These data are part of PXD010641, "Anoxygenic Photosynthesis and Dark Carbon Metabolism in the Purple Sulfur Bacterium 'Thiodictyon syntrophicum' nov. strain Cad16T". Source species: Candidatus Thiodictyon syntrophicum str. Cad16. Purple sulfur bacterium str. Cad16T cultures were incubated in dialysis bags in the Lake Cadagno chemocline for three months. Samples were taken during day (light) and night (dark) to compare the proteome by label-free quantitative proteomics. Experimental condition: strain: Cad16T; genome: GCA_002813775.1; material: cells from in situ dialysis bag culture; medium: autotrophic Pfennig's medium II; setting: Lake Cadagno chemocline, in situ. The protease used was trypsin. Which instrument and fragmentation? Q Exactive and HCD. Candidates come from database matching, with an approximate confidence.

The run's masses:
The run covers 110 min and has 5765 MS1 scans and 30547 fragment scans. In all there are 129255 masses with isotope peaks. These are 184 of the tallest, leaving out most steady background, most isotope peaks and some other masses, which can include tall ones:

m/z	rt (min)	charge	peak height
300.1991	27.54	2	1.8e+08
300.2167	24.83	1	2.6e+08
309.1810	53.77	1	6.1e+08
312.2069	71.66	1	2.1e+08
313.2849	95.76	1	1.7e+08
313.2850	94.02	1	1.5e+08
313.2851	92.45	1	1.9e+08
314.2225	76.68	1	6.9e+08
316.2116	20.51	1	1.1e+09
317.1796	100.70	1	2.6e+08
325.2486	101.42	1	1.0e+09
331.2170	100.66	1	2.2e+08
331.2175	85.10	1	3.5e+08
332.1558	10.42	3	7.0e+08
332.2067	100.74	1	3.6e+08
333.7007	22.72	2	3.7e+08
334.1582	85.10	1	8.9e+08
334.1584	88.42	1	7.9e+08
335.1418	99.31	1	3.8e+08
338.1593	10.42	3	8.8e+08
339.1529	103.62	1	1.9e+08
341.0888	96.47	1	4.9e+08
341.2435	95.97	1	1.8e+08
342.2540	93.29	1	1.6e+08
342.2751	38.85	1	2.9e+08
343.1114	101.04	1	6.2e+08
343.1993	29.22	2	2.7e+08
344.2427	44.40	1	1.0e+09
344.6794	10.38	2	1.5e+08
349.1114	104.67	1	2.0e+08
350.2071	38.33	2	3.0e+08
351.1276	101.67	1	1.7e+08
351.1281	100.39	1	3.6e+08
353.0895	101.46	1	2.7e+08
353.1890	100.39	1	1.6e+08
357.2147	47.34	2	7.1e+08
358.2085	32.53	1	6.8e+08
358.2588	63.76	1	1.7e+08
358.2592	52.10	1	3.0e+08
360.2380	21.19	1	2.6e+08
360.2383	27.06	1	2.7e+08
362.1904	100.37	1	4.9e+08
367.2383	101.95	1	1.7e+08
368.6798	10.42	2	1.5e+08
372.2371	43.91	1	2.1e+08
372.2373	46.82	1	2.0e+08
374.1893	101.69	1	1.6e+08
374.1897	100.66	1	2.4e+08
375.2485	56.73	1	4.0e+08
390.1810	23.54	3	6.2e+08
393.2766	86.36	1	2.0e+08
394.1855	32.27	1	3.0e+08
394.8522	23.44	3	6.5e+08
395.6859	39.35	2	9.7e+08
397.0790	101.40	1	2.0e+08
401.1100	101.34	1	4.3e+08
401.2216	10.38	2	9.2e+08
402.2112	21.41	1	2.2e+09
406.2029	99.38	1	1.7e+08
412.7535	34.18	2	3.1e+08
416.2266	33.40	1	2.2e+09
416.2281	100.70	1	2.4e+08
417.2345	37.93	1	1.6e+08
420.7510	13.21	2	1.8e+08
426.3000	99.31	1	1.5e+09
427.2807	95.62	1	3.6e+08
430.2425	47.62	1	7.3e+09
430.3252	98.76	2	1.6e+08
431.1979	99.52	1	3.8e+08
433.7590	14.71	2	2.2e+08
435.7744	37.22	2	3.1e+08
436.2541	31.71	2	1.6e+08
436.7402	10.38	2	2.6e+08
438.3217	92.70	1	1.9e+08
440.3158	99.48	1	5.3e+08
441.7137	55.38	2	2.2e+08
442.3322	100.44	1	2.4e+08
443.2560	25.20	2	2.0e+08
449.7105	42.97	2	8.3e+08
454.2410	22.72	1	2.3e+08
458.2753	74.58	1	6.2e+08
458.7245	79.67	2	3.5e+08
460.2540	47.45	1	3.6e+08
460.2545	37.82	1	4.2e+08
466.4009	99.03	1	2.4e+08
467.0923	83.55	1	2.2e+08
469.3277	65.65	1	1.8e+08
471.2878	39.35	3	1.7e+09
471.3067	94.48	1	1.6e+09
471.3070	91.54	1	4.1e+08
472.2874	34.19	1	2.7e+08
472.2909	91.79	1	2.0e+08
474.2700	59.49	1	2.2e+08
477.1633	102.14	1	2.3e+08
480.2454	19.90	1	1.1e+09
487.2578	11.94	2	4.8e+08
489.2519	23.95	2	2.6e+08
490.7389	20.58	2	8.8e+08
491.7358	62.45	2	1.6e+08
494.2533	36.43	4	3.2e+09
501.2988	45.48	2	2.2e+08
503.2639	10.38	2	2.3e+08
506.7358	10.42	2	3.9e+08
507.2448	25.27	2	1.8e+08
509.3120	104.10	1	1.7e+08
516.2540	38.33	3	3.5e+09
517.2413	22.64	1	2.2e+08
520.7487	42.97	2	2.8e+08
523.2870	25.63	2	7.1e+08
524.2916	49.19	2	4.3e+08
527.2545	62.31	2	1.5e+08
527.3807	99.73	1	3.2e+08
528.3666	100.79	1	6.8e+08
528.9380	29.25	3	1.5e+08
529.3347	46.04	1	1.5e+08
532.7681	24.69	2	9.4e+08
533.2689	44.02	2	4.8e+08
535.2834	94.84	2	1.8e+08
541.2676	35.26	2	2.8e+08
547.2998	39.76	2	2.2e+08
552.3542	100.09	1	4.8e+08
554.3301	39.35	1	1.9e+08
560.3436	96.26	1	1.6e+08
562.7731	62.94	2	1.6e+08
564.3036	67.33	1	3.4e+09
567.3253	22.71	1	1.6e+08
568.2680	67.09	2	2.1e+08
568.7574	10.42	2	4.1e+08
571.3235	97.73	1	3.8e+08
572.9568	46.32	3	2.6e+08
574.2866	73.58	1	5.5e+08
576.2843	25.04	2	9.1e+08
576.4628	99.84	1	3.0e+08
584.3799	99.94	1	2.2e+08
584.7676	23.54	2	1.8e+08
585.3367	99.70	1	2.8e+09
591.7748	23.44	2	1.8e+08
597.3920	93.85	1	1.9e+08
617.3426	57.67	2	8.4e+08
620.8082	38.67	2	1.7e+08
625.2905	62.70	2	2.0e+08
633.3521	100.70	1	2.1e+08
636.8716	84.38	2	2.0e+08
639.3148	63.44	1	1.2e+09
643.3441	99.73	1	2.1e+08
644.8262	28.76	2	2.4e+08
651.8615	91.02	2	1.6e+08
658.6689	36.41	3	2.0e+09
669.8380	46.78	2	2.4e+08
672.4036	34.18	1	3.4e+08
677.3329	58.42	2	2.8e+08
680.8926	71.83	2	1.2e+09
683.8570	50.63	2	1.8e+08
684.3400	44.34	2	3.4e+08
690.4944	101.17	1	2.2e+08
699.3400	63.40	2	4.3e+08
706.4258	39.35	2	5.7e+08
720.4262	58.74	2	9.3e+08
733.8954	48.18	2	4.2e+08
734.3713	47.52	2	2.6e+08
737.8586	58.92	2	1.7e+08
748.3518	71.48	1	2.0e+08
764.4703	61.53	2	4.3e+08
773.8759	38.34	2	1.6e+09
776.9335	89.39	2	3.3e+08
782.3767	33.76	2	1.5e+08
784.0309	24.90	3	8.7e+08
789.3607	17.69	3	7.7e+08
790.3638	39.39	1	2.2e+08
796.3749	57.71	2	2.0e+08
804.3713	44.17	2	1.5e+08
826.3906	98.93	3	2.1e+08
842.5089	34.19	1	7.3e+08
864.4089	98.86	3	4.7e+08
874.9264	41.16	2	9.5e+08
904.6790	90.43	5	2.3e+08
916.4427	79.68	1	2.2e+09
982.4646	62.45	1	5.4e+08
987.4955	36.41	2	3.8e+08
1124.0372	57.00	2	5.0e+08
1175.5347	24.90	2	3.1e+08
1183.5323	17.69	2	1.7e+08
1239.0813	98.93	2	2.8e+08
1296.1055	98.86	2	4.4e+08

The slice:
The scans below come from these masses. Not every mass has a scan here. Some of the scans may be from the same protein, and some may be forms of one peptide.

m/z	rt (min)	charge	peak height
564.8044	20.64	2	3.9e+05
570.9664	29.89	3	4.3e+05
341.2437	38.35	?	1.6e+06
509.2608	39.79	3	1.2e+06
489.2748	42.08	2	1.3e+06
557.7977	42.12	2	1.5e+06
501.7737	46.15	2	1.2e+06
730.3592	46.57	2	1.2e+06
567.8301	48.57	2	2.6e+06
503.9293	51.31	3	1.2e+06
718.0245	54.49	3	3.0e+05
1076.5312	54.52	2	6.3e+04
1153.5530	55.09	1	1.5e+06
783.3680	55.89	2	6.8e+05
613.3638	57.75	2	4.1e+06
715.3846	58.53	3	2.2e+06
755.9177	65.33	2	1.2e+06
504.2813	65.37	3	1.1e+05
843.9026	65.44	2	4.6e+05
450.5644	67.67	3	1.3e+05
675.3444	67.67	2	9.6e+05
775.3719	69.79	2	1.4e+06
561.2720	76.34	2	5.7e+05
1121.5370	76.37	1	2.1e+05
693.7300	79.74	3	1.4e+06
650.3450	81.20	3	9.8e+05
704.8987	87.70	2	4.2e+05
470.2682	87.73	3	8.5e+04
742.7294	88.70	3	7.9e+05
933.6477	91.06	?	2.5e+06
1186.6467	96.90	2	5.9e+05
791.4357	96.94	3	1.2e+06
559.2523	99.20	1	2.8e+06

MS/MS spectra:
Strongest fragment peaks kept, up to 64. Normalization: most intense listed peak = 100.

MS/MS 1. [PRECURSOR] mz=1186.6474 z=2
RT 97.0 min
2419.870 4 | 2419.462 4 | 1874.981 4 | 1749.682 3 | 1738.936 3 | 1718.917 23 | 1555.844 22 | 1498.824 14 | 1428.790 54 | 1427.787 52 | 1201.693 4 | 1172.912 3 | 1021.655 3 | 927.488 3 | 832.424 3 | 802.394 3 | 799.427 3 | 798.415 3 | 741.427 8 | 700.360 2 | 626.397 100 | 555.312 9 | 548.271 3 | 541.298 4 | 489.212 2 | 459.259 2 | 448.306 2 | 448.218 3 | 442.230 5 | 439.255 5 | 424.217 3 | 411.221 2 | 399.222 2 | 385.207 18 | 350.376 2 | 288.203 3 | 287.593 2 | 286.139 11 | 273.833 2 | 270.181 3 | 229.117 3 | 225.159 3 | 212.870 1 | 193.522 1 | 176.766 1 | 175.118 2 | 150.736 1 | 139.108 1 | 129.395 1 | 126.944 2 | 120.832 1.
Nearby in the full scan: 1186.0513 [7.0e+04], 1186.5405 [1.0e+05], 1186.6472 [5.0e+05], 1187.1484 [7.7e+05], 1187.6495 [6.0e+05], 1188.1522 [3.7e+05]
Fragment annotation: y1+ +R (175.118); y2+ +I (288.203); y6+ (626.397); y7+ +D (741.427); y11+ (1201.693); y13+ +PE (1427.787); y14+ +A (1498.824); y15+ +G (1555.844); y16+ +Y (1718.917); y18+ +GV (1874.981); b3+ +VGI (270.181); b4+ +D (385.207); b6+ +LG (555.312); b8-H2O+ (799.427); b10-H2O+ (927.488); internal-ID (229.117); internal-GID (286.139); internal-GIDL (399.222); y13+ iso1 (1428.790)
Peptide: VGIDLGVYGAPETFIVDPAGIIR [0.99]
Protein: Thiol:disulfide interchange protein (THSYN_22415, A0A2K8UCW0, Candidatus Thiodictyon)

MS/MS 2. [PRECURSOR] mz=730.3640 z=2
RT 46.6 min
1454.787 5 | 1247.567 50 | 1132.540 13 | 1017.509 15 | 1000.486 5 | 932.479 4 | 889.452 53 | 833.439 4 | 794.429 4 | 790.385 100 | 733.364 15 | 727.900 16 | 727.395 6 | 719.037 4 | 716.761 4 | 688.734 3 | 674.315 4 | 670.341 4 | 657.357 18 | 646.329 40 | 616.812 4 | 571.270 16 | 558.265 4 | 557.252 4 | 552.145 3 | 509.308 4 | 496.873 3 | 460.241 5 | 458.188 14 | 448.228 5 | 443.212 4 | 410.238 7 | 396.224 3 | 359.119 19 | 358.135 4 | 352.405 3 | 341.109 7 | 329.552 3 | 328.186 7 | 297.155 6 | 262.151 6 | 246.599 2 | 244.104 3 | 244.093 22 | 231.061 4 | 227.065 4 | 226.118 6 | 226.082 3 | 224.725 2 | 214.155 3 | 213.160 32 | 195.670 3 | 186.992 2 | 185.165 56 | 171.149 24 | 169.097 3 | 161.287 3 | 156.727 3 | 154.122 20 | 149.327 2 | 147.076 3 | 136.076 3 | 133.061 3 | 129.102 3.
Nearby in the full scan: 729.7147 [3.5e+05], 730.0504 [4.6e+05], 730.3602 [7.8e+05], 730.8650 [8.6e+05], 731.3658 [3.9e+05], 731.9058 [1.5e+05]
Fragment annotation: y2+ +SR (262.151); y3+ +W (448.228); y5+ +PT (646.329); y6+ +S (733.364); y7+ +G (790.385); y8+ +V (889.452); y9+ +Q (1017.509); y10+ +D (1132.540); y11+ +D (1247.567); b2+ +IV (213.160); b3+ +D (328.186); b4+ +D (443.212); b5+ +Q (571.270); b6+ +V (670.341); y9-NH3+ (1000.486); y10-NH3++ (558.265); a2+ (185.165); internal-DD (231.061); internal-DQ (244.093); internal-DDQ (359.119); internal-VDDQ (458.188)
Peptide: IVDDQVGSPTWSR [0.99]
Protein: dTDP-4-dehydrorhamnose reductase (THSYN_05895, A0A2K8U4P8, Candidatus Thiodictyon)

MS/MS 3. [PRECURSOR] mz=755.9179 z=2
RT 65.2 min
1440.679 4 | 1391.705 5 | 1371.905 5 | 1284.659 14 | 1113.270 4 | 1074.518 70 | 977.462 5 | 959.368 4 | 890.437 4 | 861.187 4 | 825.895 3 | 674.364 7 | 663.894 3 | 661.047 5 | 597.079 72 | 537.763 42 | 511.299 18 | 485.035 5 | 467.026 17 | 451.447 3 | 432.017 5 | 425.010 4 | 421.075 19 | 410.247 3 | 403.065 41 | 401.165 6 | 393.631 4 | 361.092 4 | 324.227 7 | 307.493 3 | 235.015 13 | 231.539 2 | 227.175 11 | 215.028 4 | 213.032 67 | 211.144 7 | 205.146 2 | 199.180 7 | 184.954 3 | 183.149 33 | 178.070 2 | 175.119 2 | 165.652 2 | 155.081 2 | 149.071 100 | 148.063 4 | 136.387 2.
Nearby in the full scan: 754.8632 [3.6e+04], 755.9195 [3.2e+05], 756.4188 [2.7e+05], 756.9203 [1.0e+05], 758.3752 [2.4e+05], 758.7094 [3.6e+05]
Fragment annotation: y1+ +R (175.119); y5+ (511.299); y6+ +Y (674.364); y8+ +TD (890.437); y9+ +S (977.462); y10+ +P (1074.518); y10++ (537.763); y12+ +PI (1284.659); b2+ +LI (227.175); b3+ +P (324.227); a2+ (199.180); internal-PSTD (401.165)
Peptide: LIPIPSTDYPAPAR [0.99]
Protein: dTDP-4-dehydrorhamnose reductase (THSYN_05895, A0A2K8U4P8, Candidatus Thiodictyon)

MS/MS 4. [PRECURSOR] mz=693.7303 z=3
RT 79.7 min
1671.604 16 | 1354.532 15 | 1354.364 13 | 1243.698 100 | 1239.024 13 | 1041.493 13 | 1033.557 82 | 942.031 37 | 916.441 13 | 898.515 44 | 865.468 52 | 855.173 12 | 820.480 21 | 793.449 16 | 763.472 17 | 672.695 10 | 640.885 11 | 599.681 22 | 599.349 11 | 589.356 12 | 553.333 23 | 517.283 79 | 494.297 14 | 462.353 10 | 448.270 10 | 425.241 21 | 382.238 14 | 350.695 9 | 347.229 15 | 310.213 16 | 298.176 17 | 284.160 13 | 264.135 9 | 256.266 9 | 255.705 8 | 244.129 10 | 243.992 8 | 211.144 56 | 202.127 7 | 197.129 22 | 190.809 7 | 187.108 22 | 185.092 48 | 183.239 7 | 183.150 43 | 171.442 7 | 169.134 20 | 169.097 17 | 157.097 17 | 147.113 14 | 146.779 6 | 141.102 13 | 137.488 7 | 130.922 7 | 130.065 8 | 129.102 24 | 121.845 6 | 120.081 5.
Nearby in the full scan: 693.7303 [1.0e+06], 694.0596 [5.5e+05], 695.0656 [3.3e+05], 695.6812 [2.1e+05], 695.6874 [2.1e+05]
Fragment annotation: y1+ +K (147.113); y3+ +SL (347.229); y5+ +LE (589.356); y7+ +FE (865.468); y9+ +PA (1033.557); y9++ (517.283); y11+ +PL (1243.698); y14++ +VDK (793.449); y16++ +PL (898.515); y17++ +S (942.031); b2+ +VP (197.129); b3+ +S (284.160); b5+ +PL (494.297); y1-H2O+ (129.102); y6-H2O++ (350.695); b12-NH3++ (599.349); a2+ (169.134); internal-PA-CO (141.102); internal-PS-CO (157.097); internal-PA (169.097); internal-PL-CO (183.150); internal-PS (185.092); internal-PL (211.144); internal-DK (244.129); internal-SPL (298.176); internal-PLV (310.213); internal-PLVD (425.241); internal-PLVDK (553.333); imm F (120.081)
Peptide: VPSPLVDKPLPAFELESLK [0.99]
Protein: Thiol:disulfide interchange protein (THSYN_22415, A0A2K8UCW0, Candidatus Thiodictyon)

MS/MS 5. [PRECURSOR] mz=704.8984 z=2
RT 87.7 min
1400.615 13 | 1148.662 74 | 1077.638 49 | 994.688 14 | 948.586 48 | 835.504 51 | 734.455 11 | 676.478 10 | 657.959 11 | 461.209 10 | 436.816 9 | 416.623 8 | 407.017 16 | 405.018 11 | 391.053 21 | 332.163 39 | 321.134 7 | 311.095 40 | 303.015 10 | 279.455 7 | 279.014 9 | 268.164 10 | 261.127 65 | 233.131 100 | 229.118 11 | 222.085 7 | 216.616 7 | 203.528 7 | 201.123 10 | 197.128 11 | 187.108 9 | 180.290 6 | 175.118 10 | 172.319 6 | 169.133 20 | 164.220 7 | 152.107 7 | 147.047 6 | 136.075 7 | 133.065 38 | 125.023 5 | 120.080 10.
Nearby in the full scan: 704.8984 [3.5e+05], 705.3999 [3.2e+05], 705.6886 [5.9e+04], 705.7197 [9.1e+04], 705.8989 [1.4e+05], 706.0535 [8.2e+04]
Fragment annotation: y1+ +R (175.118); y6+ (734.455); y7+ +T (835.504); y8+ +L (948.586); y9+ +E (1077.638); y10+ +A (1148.662); b2+ +M(+15.99)L (261.127); b3+ +A (332.163); b4+ +E (461.209); b2-CH4SO+ (197.128); b3-CH4SO+ (268.164); a2+ (233.131); imm Y (136.075)
Peptide: M(+15.99)LAELTALVLYR [0.99]
Protein: dTDP-4-dehydrorhamnose reductase (THSYN_05895, A0A2K8U4P8, Candidatus Thiodictyon)

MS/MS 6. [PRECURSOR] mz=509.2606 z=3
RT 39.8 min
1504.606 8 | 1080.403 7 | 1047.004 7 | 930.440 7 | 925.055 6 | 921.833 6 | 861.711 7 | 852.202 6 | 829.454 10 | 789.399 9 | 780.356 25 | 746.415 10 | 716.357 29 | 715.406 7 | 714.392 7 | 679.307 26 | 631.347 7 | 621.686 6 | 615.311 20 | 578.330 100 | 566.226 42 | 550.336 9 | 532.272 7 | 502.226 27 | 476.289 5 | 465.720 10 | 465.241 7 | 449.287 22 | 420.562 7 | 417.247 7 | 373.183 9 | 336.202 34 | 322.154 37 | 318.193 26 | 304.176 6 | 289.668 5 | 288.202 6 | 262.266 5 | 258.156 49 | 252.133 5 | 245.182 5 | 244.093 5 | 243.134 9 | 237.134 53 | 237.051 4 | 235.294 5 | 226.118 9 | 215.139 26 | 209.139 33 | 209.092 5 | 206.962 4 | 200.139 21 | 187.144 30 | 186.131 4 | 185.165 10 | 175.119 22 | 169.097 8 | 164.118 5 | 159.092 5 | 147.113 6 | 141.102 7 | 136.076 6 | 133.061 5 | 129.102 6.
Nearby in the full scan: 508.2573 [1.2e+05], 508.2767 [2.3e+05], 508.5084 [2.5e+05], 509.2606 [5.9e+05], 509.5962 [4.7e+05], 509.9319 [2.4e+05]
Fragment annotation: y1+ +R (175.119); y2+ +M(+15.99) (322.154); y4+ +ED (566.226); y5+ +I (679.307); y6+ +T (780.356); b2+ +HV (237.134); b3+ +V (336.202); b4+ +L (449.287); b5+ +E (578.330); b5++ (289.668); b7+ +PA (746.415); y2-CH4SO+ (258.156); y3-CH4SO+ (373.183); y4-CH4SO+ (502.226); y5-CH4SO+ (615.311); y6-CH4SO+ (716.357); y8-H2O+ (930.440); y8-H2O++ (465.720); b3-H2O+ (318.193); b8-H2O+ (829.454); a2+ (209.139); a5+ (550.336); internal-PA-CO (141.102); internal-PA (169.097); internal-TI-CO (187.144); internal-TI (215.139); internal-LE (243.134)
Peptide: HVVLEPATIEDM(+15.99)R [0.99]
Protein: Chlorophyllide a reductase iron protein subunit X (THSYN_31095, A0A2K8UIH0, Candidatus Thiodictyon)

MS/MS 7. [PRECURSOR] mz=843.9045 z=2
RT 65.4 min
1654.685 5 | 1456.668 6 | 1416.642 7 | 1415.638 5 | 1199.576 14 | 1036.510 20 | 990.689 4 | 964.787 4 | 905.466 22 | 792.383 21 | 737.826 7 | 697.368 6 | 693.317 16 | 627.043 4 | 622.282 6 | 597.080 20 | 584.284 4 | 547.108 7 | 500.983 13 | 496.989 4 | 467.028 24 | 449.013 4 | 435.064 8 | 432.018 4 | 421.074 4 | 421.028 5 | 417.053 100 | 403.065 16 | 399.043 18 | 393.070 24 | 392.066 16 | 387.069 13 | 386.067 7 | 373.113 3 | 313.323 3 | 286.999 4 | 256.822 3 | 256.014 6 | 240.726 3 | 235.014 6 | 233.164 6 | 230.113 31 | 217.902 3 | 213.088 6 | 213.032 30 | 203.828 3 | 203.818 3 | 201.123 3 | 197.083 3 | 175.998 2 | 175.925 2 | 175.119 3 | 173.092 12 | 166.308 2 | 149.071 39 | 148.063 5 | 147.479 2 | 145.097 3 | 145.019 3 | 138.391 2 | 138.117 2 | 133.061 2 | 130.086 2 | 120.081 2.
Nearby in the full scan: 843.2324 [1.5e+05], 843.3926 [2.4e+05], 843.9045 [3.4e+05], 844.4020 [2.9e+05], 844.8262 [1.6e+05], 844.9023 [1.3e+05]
Fragment annotation: y1+ +R (175.119); y6+ (622.282); y7+ +A (693.317); y8+ +V (792.383); y9+ +I (905.466); y10+ +M (1036.510); y11+ +Y (1199.576); y13+ +TD (1415.638); b2+ +TA (173.092); a2+ (145.097); y13+ iso1 (1416.642)
Peptide: TAVTDYMIVASGTSDR [0.99]
Protein: Ribosomal silencing factor RsfS (rsfS, A0A2K8U3G2, Candidatus Thiodictyon)

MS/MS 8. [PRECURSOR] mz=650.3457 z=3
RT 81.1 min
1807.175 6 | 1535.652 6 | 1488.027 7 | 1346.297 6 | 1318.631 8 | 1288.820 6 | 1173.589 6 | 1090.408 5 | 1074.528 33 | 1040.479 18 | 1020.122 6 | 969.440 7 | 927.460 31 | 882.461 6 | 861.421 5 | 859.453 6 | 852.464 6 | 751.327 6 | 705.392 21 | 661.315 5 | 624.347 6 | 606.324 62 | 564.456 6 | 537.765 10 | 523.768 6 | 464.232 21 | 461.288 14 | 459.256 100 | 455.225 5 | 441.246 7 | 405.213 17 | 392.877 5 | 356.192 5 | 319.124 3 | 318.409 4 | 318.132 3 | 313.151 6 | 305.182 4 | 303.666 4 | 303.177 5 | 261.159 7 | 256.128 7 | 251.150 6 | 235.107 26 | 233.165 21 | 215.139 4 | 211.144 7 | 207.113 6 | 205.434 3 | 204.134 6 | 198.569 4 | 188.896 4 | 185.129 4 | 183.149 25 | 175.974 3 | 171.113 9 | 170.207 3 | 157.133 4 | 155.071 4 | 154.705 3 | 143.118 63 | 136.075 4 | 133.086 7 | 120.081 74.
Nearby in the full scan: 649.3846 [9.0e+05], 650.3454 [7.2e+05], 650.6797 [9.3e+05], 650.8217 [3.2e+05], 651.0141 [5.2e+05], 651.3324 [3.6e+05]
Fragment annotation: y2+ +GK (204.134); y3+ +T (305.182); y5+ +PG (459.256); y6+ +F (606.324); y6++ (303.666); y7+ +V (705.392); y8+ +F (852.464); y12+ (1318.631); b2+ +GI (171.113); b8++ (441.246); a2+ (143.118); internal-IP-CO (183.149); internal-IP (211.144); internal-IH (251.150); internal-PGT (256.128); internal-PGTG (313.151); internal-PIIH (461.288); internal-PIIHY (624.347); imm F (120.081); imm Y (136.075)
Peptide: GIPIIHYSTDFVFPGTGK [0.99]
Protein: dTDP-4-dehydrorhamnose reductase (THSYN_05895, A0A2K8U4P8, Candidatus Thiodictyon)

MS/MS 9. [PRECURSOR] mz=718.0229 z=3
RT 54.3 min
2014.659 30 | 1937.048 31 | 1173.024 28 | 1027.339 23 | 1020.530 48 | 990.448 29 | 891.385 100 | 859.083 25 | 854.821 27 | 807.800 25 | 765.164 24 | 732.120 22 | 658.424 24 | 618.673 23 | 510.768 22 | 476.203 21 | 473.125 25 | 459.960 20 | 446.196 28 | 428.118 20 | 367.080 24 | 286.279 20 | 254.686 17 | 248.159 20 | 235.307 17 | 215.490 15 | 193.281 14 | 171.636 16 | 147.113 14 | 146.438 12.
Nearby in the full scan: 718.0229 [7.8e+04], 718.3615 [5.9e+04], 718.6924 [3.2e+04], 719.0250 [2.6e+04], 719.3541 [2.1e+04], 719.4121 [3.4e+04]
Fragment annotation: y1+ +K (147.113); y2+ +T (248.159); y9+ (1020.530); y9++ (510.768); b7+ (891.385); b7++ (446.196); b8+ +V (990.448)
Peptide: RPYTEEDVAAPLNVYGETK [0.90]
Protein: dTDP-4-dehydrorhamnose reductase (THSYN_05895, A0A2K8U4P8, Candidatus Thiodictyon)

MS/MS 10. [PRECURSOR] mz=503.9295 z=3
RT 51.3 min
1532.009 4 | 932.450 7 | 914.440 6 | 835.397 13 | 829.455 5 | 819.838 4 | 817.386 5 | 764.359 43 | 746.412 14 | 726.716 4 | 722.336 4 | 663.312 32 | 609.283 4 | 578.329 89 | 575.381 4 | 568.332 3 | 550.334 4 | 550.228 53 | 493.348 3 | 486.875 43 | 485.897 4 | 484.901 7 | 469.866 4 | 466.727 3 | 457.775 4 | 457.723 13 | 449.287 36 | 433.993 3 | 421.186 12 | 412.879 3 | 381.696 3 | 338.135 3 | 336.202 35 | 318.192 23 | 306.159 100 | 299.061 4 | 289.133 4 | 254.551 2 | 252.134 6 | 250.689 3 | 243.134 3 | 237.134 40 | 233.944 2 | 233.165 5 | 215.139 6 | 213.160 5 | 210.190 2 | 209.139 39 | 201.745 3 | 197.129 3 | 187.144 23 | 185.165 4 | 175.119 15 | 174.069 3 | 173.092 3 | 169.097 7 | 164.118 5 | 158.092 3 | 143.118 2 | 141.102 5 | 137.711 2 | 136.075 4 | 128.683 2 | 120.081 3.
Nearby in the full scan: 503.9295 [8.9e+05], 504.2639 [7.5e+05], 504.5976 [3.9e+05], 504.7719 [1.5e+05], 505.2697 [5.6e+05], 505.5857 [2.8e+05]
Compared with scan 6, this peptide measures about 15.99 Da lighter. Recurring here: scan 6's b2+, b3+, b4+, b5+, b7+ and y1+. Moved by the same mass: scan 6's y2+ to 306.159, y4+ to 550.228, y5+ to 663.312, y6+ to 764.359.
Fragment annotation: y1+ +R (175.119); y2+ +M (306.159); y3+ +D (421.186); y4+ +E (550.228); y5+ +I (663.312); y6+ +T (764.359); y7+ +A (835.397); y8+ +P (932.450); y8++ (466.727); b2+ +HV (237.134); b3+ +V (336.202); b4+ +L (449.287); b5+ +E (578.329); b7+ +PA (746.412); y1-NH3+ (158.092); y2-NH3+ (289.133); y7-H2O+ (817.386); y8-H2O+ (914.440); y8-H2O++ (457.723); b3-H2O+ (318.192); b8-H2O+ (829.455); a2+ (209.139); a5+ (550.334); internal-PA-CO (141.102); internal-PA (169.097); internal-AT (173.092); internal-VL-CO (185.165); internal-TI-CO (187.144); internal-TI-H2O (197.129); internal-VL (213.160); internal-TI (215.139); internal-LE (243.134)
Peptide: HVVLEPATIEDMR [0.99]
Protein: Chlorophyllide a reductase iron protein subunit X (THSYN_31095, A0A2K8UIH0, Candidatus Thiodictyon)

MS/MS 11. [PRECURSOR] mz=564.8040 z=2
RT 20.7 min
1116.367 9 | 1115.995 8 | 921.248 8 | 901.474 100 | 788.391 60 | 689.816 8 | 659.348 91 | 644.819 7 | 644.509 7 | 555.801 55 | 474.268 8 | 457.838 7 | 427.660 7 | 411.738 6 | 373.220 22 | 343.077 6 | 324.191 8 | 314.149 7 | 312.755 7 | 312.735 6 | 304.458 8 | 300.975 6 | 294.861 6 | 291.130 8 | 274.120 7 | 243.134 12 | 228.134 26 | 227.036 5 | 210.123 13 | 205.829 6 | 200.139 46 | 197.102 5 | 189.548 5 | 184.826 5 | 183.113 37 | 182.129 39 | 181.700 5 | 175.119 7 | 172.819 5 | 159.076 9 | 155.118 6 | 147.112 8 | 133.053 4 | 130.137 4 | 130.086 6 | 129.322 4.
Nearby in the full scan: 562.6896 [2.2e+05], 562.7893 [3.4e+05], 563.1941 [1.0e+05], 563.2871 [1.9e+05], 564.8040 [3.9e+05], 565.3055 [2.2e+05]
Fragment annotation: y1+ +R (175.119); y3+ +PT (373.220); y4+ +T (474.268); y6+ +GQ (659.348); y7+ +E (788.391); y8+ +L (901.474); b2+ +QV (228.134); b2-H2O+ (210.123); b3-NH3+ (324.191); a2+ (200.139); precursor-H2O++ (555.801); internal-LE (243.134)
Peptide: QVLEGQTPTR [0.99]
Protein: Glycolate oxidase iron-sulfur subunit (THSYN_01725, A0A2K8U2Q2, Candidatus Thiodictyon)

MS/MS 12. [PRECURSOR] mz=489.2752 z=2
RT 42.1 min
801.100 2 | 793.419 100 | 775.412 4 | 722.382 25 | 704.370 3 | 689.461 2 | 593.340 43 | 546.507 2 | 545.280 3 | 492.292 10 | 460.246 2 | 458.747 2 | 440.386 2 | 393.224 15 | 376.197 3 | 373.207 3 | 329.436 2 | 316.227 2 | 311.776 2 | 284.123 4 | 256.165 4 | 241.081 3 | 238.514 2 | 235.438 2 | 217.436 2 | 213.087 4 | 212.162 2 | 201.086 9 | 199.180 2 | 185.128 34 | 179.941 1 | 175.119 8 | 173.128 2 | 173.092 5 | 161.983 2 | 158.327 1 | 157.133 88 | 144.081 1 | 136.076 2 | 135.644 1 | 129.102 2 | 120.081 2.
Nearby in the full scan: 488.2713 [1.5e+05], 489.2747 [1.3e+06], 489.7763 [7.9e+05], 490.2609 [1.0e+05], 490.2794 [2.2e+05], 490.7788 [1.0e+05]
Fragment annotation: y1+ +R (175.119); y3+ +AF (393.224); y4+ +V (492.292); y5+ +T (593.340); y6+ +E (722.382); y7+ +A (793.419); b2+ +AI (185.128); b3+ +A (256.165); y3-NH3+ (376.197); y6-H2O+ (704.370); y7-H2O+ (775.412); a2+ (157.133); internal-AE-CO (173.092); internal-AE (201.086); imm F (120.081)
Peptide: AIAETVAFR [0.99]
Protein: Ribosomal silencing factor RsfS (rsfS, A0A2K8U3G2, Candidatus Thiodictyon)

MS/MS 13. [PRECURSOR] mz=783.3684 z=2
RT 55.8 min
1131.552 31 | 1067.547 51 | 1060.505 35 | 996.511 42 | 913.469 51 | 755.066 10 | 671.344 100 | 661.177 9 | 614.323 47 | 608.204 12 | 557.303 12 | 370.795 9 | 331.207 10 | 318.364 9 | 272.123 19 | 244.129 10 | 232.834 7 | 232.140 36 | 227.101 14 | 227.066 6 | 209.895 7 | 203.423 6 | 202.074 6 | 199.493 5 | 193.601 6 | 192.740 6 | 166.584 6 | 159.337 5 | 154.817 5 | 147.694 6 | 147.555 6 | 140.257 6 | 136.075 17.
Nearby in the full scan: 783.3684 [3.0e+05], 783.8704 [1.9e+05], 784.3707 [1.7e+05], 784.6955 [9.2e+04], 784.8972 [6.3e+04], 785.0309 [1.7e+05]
Fragment annotation: y2+ +GR (232.140); y3+ +V (331.207); y5+ +PE (557.303); y6+ +G (614.323); y7+ +G (671.344); y9+ +EL (913.469); y10+ +M(+15.99) (1060.505); y11+ +A (1131.552); b3+ +DGV (272.123); y10-CH4SO+ (996.511); y11-CH4SO+ (1067.547); a3+ (244.129); internal-PE (227.101); imm Y (136.075)
Peptide: DGVYAM(+15.99)ELGGPEVGR [0.99]
Protein: Chlorophyllide a reductase iron protein subunit X (THSYN_31095, A0A2K8UIH0, Candidatus Thiodictyon)

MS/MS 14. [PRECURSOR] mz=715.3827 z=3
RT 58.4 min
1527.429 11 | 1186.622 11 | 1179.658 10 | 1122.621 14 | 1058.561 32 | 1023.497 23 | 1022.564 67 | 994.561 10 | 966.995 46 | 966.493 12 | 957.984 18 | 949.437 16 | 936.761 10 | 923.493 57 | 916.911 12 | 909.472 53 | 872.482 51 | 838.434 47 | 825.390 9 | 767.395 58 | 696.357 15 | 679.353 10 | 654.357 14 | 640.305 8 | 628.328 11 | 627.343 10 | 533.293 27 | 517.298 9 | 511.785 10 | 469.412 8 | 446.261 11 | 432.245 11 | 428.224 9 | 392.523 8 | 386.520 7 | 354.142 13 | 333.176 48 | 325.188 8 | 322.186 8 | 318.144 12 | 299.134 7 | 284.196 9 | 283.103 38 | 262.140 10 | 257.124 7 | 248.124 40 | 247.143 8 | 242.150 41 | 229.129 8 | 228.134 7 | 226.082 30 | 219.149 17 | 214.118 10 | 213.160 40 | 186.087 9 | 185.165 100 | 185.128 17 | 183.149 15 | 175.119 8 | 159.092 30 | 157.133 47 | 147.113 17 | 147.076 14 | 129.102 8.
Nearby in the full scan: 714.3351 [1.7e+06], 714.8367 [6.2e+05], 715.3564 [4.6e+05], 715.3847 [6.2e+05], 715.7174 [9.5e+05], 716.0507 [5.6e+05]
Fragment annotation: y1+ +K (147.113); y2+ +D (262.140); y4+ +AV (432.245); y5+ +T (533.293); y6+ +Y (696.357); y7+ +A (767.395); y8+ +A (838.434); y9+ +A (909.472); y10+ +N (1023.497); y19++ (966.493); b2+ +LV (213.160); b3+ +A (284.196); b9+ (923.493); b10+ +V (1022.564); b10++ (511.785); y1-H2O+ (129.102); y19-NH3++ (957.984); a2+ (185.165); internal-NA (186.087); internal-VN (214.118); internal-NAA (257.124); internal-AEAR (428.224)
Peptide: LVAEARPDAVVNAAAYTAVDK [0.98]
Protein: dTDP-4-dehydrorhamnose reductase (THSYN_05895, A0A2K8U4P8, Candidatus Thiodictyon)
Likely interfering peptide: ENGAWNLQAIGEK (2+, m/z 715.36): y3+ (333.176); y4+ (446.261); y5+ (517.298); y8+ (872.482); y9+ (1058.561); y11+ (1186.622)

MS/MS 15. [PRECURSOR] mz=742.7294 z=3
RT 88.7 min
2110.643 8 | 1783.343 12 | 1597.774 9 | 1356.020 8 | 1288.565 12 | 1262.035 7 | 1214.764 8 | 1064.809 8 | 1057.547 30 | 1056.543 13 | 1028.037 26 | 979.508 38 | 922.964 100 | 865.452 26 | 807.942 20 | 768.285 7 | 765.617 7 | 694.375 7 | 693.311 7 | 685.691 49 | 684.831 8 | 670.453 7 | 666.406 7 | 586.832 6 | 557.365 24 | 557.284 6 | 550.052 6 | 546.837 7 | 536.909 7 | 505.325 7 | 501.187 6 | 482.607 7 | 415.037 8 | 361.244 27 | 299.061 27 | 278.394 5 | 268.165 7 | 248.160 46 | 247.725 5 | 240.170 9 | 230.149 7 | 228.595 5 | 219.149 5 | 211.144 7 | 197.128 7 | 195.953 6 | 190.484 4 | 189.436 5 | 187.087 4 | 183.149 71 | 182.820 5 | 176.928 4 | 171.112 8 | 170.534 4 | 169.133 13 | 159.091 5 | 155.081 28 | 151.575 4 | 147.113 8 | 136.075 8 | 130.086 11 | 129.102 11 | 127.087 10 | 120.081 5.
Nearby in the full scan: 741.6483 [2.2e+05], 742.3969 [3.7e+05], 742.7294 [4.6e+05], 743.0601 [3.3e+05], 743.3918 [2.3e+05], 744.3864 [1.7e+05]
Fragment annotation: y1+ +K (147.113); y2+ +T (248.160); y3+ +I (361.244); y5+ +PV (557.365); y6+ +L (670.453); y11++ (694.375); y13++ +QV (807.942); y14++ +D (865.452); y15++ +D (922.964); y16++ +I (979.508); y17++ +P (1028.037); y17+++ (685.691); y18++ +G (1056.543); b2+ +IG (171.112); b3+ +P (268.165); y1-H2O+ (129.102); y1-NH3+ (130.086); y2-H2O+ (230.149); a3+ (240.170); internal-GP-CO (127.087); internal-GP (155.081); internal-PV-CO (169.133); internal-PI-CO (183.149); internal-PV (197.128); internal-PI (211.144); internal-VWRD (557.284); imm W (159.091)
Peptide: IGPIDDQVWRDEMLPVITK as its M+1 isotope [0.99]
Protein: Thiol:disulfide interchange protein (THSYN_22415, A0A2K8UCW0, Candidatus Thiodictyon)

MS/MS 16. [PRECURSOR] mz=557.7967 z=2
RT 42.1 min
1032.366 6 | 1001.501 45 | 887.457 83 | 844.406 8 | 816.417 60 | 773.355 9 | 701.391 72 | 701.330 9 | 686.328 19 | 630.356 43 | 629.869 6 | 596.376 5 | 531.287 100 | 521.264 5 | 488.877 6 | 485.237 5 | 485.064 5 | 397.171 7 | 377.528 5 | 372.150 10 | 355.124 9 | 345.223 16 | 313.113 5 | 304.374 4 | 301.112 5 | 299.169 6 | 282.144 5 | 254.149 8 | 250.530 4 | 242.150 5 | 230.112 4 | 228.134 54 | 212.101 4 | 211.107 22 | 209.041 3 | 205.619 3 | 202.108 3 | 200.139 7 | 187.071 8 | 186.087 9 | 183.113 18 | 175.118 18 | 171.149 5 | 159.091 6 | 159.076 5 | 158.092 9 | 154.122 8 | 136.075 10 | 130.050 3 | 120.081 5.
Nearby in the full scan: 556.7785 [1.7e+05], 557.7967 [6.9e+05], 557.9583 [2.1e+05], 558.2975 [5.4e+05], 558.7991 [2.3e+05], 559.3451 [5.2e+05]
Fragment annotation: y1+ +R (175.118); y3+ +LG (345.223); y5+ +GE (531.287); y6+ +V (630.356); y7+ +A (701.391); y8+ +D (816.417); y9+ +A (887.457); y10+ +N (1001.501); b2+ +IN (228.134); b3+ +A (299.169); b5+ +DA (485.237); y1-NH3+ (158.092); b2-NH3+ (211.107); b3-NH3+ (282.144); b4-NH3+ (397.171); a2+ (200.139); internal-AD-CO (159.076); internal-NA (186.087); internal-AD (187.071); internal-NAD (301.112); internal-NADA (372.150)
Peptide: INADAVGELGR [0.99]
Protein: dTDP-4-dehydrorhamnose reductase (THSYN_05895, A0A2K8U4P8, Candidatus Thiodictyon)

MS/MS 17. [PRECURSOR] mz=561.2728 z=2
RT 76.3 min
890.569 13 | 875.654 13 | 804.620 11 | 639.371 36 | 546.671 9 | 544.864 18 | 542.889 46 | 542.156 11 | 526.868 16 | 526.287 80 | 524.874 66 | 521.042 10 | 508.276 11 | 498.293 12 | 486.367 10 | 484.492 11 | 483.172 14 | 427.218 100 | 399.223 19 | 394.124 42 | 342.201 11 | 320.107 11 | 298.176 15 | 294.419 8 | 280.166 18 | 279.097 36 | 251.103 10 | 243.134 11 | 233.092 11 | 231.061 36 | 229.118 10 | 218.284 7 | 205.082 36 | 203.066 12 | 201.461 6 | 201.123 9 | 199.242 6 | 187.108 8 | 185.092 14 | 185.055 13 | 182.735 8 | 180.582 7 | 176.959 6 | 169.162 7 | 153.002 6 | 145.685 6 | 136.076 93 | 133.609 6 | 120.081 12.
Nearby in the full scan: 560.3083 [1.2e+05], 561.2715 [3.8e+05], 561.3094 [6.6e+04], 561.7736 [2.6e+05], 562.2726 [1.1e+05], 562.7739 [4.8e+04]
Fragment annotation: y2+ +DA (205.082); y3+ +D (320.107); y4+ +Y (483.172); b2+ +PS (185.092); b3+ +L (298.176); b4+ +E (427.218); b5+ +V (526.287); b6+ +I (639.371); b3-H2O+ (280.166); b5-H2O+ (508.276); a4+ (399.223); a5+ (498.293); internal-SL (201.123); internal-DD-CO (203.066); internal-EV (229.118); internal-DD (231.061); internal-LE (243.134); internal-YD-CO (251.103); internal-YD (279.097); internal-LEV (342.201); internal-YDD (394.124); imm Y (136.076)
Peptide: PSLEVIYDDA [0.99]
Protein: Chlorophyllide a reductase iron protein subunit X (THSYN_31095, A0A2K8UIH0, Candidatus Thiodictyon)

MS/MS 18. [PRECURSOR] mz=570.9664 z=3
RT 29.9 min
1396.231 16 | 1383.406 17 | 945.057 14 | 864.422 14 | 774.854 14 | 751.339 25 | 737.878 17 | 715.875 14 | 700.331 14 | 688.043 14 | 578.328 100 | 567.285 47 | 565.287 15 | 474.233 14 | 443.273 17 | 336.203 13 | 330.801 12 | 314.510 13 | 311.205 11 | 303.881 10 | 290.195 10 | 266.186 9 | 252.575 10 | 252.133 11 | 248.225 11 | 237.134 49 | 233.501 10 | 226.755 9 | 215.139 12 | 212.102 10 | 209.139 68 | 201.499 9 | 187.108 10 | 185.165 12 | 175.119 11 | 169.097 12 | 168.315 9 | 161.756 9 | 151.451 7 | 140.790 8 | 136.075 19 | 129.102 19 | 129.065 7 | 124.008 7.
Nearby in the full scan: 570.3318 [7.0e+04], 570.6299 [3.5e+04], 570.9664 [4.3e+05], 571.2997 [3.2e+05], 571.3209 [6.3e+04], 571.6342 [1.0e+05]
Relative to scan 6, the neutral mass is about 185.12 Da heavier. The peaks in common include scan 6's b2+, b3+ and b5+. Shifted by that mass: scan 6's y4+ to 751.339 (y6+ here), y5+ to 864.422 (y7+ here).
Fragment annotation: y6+ (751.339); y7+ +I (864.422); y10++ +PAT (567.285); y13++ +VLE (737.878); b2+ +HV (237.134); b3+ +V (336.203); b5+ +LE (578.328); y1-H2O+ (129.102); y2-NH3+ (187.108); y4-CH4SO+ (443.273); y8-H2O++ (474.233); a2+ (209.139); precursor-NH3+++ (565.287); internal-PA (169.097); internal-TI (215.139)
Peptide: HVVLEPATIEDM(+15.99)RGK [0.90]
Protein: Chlorophyllide a reductase iron protein subunit X (THSYN_31095, A0A2K8UIH0, Candidatus Thiodictyon)

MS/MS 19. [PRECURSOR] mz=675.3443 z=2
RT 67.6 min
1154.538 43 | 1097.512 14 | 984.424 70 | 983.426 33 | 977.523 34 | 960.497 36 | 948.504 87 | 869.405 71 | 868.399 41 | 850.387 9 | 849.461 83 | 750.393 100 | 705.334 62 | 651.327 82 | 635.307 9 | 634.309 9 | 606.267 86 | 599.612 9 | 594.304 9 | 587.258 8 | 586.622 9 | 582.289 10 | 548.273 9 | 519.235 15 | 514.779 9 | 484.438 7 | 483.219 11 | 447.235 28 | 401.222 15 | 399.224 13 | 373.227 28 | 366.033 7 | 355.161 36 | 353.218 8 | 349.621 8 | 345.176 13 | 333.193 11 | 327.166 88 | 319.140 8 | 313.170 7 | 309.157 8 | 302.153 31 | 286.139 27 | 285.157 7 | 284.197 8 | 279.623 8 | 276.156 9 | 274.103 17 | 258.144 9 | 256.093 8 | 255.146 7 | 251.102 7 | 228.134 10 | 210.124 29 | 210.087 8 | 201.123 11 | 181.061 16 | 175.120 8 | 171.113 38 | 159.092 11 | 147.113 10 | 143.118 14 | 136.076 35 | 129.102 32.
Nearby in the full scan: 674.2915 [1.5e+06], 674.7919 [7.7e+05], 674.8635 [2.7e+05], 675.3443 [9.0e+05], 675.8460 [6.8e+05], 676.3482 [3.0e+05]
Fragment annotation: y1+ +K (147.113); y2+ +W (333.193); y3+ +N (447.235); y4+ +F (594.304); y5+ +G (651.327); y6+ +V (750.393); y7+ +V (849.461); y8+ +Q (977.523); b3+ +ESG (274.103); y1-H2O+ (129.102); y8-NH3+ (960.497); b3-H2O+ (256.093); b4-H2O+ (355.161); b5-H2O+ (483.219); b6-H2O+ (582.289); internal-GVQ (285.157); internal-GFN (319.140); imm W (159.092)
Peptide: ESGVQVVGFNWK [0.99]
Protein: Thiol:disulfide interchange protein (THSYN_22415, A0A2K8UCW0, Candidatus Thiodictyon)

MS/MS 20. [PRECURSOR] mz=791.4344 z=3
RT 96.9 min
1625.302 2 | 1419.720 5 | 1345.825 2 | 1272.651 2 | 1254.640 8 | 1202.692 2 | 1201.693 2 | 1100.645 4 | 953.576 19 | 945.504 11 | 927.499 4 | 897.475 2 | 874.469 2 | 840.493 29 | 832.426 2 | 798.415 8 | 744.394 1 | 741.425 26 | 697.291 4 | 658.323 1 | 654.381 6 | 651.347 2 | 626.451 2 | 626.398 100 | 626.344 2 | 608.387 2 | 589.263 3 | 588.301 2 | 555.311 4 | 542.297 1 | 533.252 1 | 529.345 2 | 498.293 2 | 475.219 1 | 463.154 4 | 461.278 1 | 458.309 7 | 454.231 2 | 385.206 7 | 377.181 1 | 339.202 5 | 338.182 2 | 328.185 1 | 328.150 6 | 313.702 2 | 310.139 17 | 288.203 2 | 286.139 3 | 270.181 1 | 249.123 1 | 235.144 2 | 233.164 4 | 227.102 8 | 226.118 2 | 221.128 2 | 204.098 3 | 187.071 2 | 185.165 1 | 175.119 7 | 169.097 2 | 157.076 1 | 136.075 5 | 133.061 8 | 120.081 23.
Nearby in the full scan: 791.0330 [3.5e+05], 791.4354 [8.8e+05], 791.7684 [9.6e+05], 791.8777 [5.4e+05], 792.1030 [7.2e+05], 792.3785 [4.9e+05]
Same neutral mass as scan 1, at another charge and at about the same time. Recurring here: that scan's b3+, b4+, b6+, y1+, y2+, y6+, y7+ and y11+.
Fragment annotation: y1+ +R (175.119); y2+ +I (288.203); y4+ +GI (458.309); y5+ +A (529.345); y6+ +P (626.398); y6++ (313.702); y7+ +D (741.425); y8+ +V (840.493); y9+ +I (953.576); y10+ +F (1100.645); y11+ +T (1201.693); b3+ +VGI (270.181); b4+ +D (385.206); b5+ +L (498.293); b6+ +G (555.311); b7+ +V (654.381); b9+ +YG (874.469); b10+ +A (945.504); b13+ +PET (1272.651); b14+ +F (1419.720); b10-H2O+ (927.499); b13-H2O+ (1254.640); internal-AP (169.097); internal-TF-CO (221.128); internal-GAP (226.118); internal-PE (227.102); internal-TF (249.123); internal-GID (286.139); internal-PET-H2O (310.139); internal-PET (328.150); internal-IVD (328.185); internal-PAGI (339.202); internal-GVYG (377.181); internal-TFIV (461.278); internal-PETF (475.219); internal-PETFI (588.301); imm F (120.081); imm Y (136.075); y11+ iso1 (1202.692)
Peptide: VGIDLGVYGAPETFIVDPAGIIR [0.99]
Protein: Thiol:disulfide interchange protein (THSYN_22415, A0A2K8UCW0, Candidatus Thiodictyon)

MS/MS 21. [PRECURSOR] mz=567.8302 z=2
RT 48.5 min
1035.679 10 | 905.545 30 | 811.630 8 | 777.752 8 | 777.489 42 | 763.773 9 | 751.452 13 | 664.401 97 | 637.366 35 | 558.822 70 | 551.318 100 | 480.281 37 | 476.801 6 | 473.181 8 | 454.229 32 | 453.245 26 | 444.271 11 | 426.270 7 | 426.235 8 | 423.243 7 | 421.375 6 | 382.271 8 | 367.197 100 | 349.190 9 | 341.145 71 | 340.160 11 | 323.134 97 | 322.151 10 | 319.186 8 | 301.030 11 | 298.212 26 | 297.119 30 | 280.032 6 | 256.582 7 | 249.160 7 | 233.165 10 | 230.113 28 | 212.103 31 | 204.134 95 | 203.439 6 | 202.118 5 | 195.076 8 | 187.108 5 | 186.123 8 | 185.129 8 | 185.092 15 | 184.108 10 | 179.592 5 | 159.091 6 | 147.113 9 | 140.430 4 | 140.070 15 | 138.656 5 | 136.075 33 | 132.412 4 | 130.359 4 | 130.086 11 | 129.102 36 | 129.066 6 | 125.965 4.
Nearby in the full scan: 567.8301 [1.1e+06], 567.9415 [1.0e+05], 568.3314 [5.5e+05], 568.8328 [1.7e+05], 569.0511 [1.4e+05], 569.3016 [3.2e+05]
Fragment annotation: y1+ +K (147.113); y2+ +G (204.134); y3+ +Y (367.197); y4+ +I (480.281); y5+ +A (551.318); y6+ +I (664.401); y7+ +I (777.489); y8+ +Q (905.545); b2+ +QT (230.113); y1-H2O+ (129.102); y1-NH3+ (130.086); y2-H2O+ (186.123); y2-NH3+ (187.108); b2-H2O+ (212.103); b3-H2O+ (340.160); b3-NH3+ (341.145); b4-H2O+ (453.245); b4-NH3+ (454.229); b6-H2O+ (637.366); a2+ (202.118); precursor-H2O++ (558.822); internal-IA (185.129); internal-IIA (298.212); internal-QIIA (426.270); imm Y (136.075)
Peptide: QTQIIAIYGK [0.99]
Protein: Chlorophyllide a reductase iron protein subunit X (THSYN_31095, A0A2K8UIH0, Candidatus Thiodictyon)

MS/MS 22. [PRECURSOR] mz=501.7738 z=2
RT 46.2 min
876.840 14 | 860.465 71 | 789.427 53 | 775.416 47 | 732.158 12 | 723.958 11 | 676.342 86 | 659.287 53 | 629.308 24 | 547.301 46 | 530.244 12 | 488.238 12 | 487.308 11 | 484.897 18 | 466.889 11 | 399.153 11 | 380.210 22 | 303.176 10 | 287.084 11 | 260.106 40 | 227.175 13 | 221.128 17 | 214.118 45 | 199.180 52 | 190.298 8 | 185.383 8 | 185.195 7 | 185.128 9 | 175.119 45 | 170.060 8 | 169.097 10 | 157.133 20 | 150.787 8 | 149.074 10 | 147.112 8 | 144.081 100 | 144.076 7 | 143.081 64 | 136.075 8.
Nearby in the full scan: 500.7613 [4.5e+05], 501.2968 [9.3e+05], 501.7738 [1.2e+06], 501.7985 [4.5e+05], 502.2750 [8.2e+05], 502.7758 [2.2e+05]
Fragment annotation: y1+ +R (175.119); y2+ +Q (303.176); y4+ +ML (547.301); y5+ +E (676.342); y6+ +L (789.427); y7+ +A (860.465); b2+ +AA (143.081); b3+ +A (214.118); internal-AL-CO (157.133); internal-AL (185.128)
Peptide: AAALEMLQR [0.99]
Protein: Thiol:disulfide interchange protein (THSYN_22415, A0A2K8UCW0, Candidatus Thiodictyon)

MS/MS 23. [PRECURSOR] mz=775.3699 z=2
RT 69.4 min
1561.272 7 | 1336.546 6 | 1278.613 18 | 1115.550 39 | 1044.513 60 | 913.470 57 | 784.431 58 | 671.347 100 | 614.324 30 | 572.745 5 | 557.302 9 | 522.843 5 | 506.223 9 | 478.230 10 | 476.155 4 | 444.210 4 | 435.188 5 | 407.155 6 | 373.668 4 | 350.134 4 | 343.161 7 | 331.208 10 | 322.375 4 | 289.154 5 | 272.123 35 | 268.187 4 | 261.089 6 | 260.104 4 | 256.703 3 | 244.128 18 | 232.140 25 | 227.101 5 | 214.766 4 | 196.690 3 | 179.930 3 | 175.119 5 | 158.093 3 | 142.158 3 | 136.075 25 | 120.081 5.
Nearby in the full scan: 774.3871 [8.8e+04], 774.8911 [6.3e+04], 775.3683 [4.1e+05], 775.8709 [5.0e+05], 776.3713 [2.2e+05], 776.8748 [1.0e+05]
Compared with scan 13, this peptide measures about 16.00 Da lighter. Recurring here: scan 13's b3+, y2+, y3+, y5+, y6+, y7+ and y9+. Shifted by that mass: scan 13's y10+ to 1044.513, y11+ to 1115.550.
Fragment annotation: y1+ +R (175.119); y2+ +G (232.140); y3+ +V (331.208); y5+ +PE (557.302); y6+ +G (614.324); y7+ +G (671.347); y8+ +L (784.431); y9+ +E (913.470); y10+ +M (1044.513); y11+ +A (1115.550); y12+ +Y (1278.613); b3+ +DGV (272.123); b4+ +Y (435.188); b5+ +A (506.223); y1-NH3+ (158.093); a3+ (244.128); a5+ (478.230); internal-PE (227.101); internal-ME (261.089); imm Y (136.075)
Peptide: DGVYAMELGGPEVGR [0.99]
Protein: Chlorophyllide a reductase iron protein subunit X (THSYN_31095, A0A2K8UIH0, Candidatus Thiodictyon)

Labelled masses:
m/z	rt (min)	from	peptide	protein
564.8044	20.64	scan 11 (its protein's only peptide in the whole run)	QVLEGQTPTR	Glycolate oxidase iron-sulfur subunit (A0A2K8U2Q2) (rests on one peptide)
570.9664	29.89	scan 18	HVVLEPATIEDM(+15.99)RGK	Chlorophyllide a reductase iron protein subunit X (A0A2K8UIH0)
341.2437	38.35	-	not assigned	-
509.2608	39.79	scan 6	HVVLEPATIEDM(+15.99)R	Chlorophyllide a reductase iron protein subunit X (A0A2K8UIH0)
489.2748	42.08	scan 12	AIAETVAFR	rsfS
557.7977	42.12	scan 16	INADAVGELGR	dTDP-4-dehydrorhamnose reductase (A0A2K8U4P8)
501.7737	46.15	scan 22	AAALEMLQR	Thiol:disulfide interchange protein (A0A2K8UCW0)
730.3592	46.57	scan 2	IVDDQVGSPTWSR	dTDP-4-dehydrorhamnose reductase (A0A2K8U4P8)
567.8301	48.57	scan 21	QTQIIAIYGK	Chlorophyllide a reductase iron protein subunit X (A0A2K8UIH0)
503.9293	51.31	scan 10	HVVLEPATIEDMR	Chlorophyllide a reductase iron protein subunit X (A0A2K8UIH0)
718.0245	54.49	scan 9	RPYTEEDVAAPLNVYGETK	dTDP-4-dehydrorhamnose reductase (A0A2K8U4P8)
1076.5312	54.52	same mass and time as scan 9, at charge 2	RPYTEEDVAAPLNVYGETK	dTDP-4-dehydrorhamnose reductase (A0A2K8U4P8)
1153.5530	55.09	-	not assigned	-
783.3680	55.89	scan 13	DGVYAM(+15.99)ELGGPEVGR	Chlorophyllide a reductase iron protein subunit X (A0A2K8UIH0)
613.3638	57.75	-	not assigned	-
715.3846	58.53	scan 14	LVAEARPDAVVNAAAYTAVDK	dTDP-4-dehydrorhamnose reductase (A0A2K8U4P8)
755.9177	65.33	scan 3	LIPIPSTDYPAPAR	dTDP-4-dehydrorhamnose reductase (A0A2K8U4P8)
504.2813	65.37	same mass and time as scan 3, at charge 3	LIPIPSTDYPAPAR	dTDP-4-dehydrorhamnose reductase (A0A2K8U4P8)
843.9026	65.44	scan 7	TAVTDYMIVASGTSDR	rsfS
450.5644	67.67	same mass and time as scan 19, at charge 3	ESGVQVVGFNWK	Thiol:disulfide interchange protein (A0A2K8UCW0)
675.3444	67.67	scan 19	ESGVQVVGFNWK	Thiol:disulfide interchange protein (A0A2K8UCW0)
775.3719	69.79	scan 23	DGVYAMELGGPEVGR	Chlorophyllide a reductase iron protein subunit X (A0A2K8UIH0)
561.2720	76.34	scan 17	PSLEVIYDDA	Chlorophyllide a reductase iron protein subunit X (A0A2K8UIH0)
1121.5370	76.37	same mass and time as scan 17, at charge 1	PSLEVIYDDA	Chlorophyllide a reductase iron protein subunit X (A0A2K8UIH0)
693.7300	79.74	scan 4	VPSPLVDKPLPAFELESLK	Thiol:disulfide interchange protein (A0A2K8UCW0)
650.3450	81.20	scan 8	GIPIIHYSTDFVFPGTGK	dTDP-4-dehydrorhamnose reductase (A0A2K8U4P8)
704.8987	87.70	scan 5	M(+15.99)LAELTALVLYR	dTDP-4-dehydrorhamnose reductase (A0A2K8U4P8)
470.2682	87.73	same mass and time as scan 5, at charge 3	M(+15.99)LAELTALVLYR	dTDP-4-dehydrorhamnose reductase (A0A2K8U4P8)
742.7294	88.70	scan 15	IGPIDDQVWRDEMLPVITK as its M+1 isotope	Thiol:disulfide interchange protein (A0A2K8UCW0)
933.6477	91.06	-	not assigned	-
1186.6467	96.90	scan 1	VGIDLGVYGAPETFIVDPAGIIR	Thiol:disulfide interchange protein (A0A2K8UCW0)
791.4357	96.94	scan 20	VGIDLGVYGAPETFIVDPAGIIR	Thiol:disulfide interchange protein (A0A2K8UCW0)
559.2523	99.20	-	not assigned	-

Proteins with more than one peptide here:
- Scans 1, 4, 15, 19, 20 and 22: 5 peptides of Thiol:disulfide interchange protein (THSYN_22415, A0A2K8UCW0, Candidatus Thiodictyon). These scans cover residues 33-51, 92-103, 107-115, 131-153 and 157-175 of its 180 residues.
- Scans 2, 3, 5, 8, 9, 14 and 16: 7 peptides of dTDP-4-dehydrorhamnose reductase (THSYN_05895, A0A2K8U4P8, Candidatus Thiodictyon). These scans cover residues 66-86, 97-107, 113-149, 195-219 and 261-274 of its 310 residues.
- Scans 6, 10, 13, 17, 18, 21 and 23: 5 peptides of Chlorophyllide a reductase iron protein subunit X (THSYN_31095, A0A2K8UIH0, Candidatus Thiodictyon). These scans cover residues 42-51, 122-136, 312-326 and 332-341 of its 341 residues.
- Scans 7 and 12: 2 peptides of Ribosomal silencing factor RsfS (rsfS, A0A2K8U3G2, Candidatus Thiodictyon). These scans cover residues 31-46 and 50-58 of its 118 residues.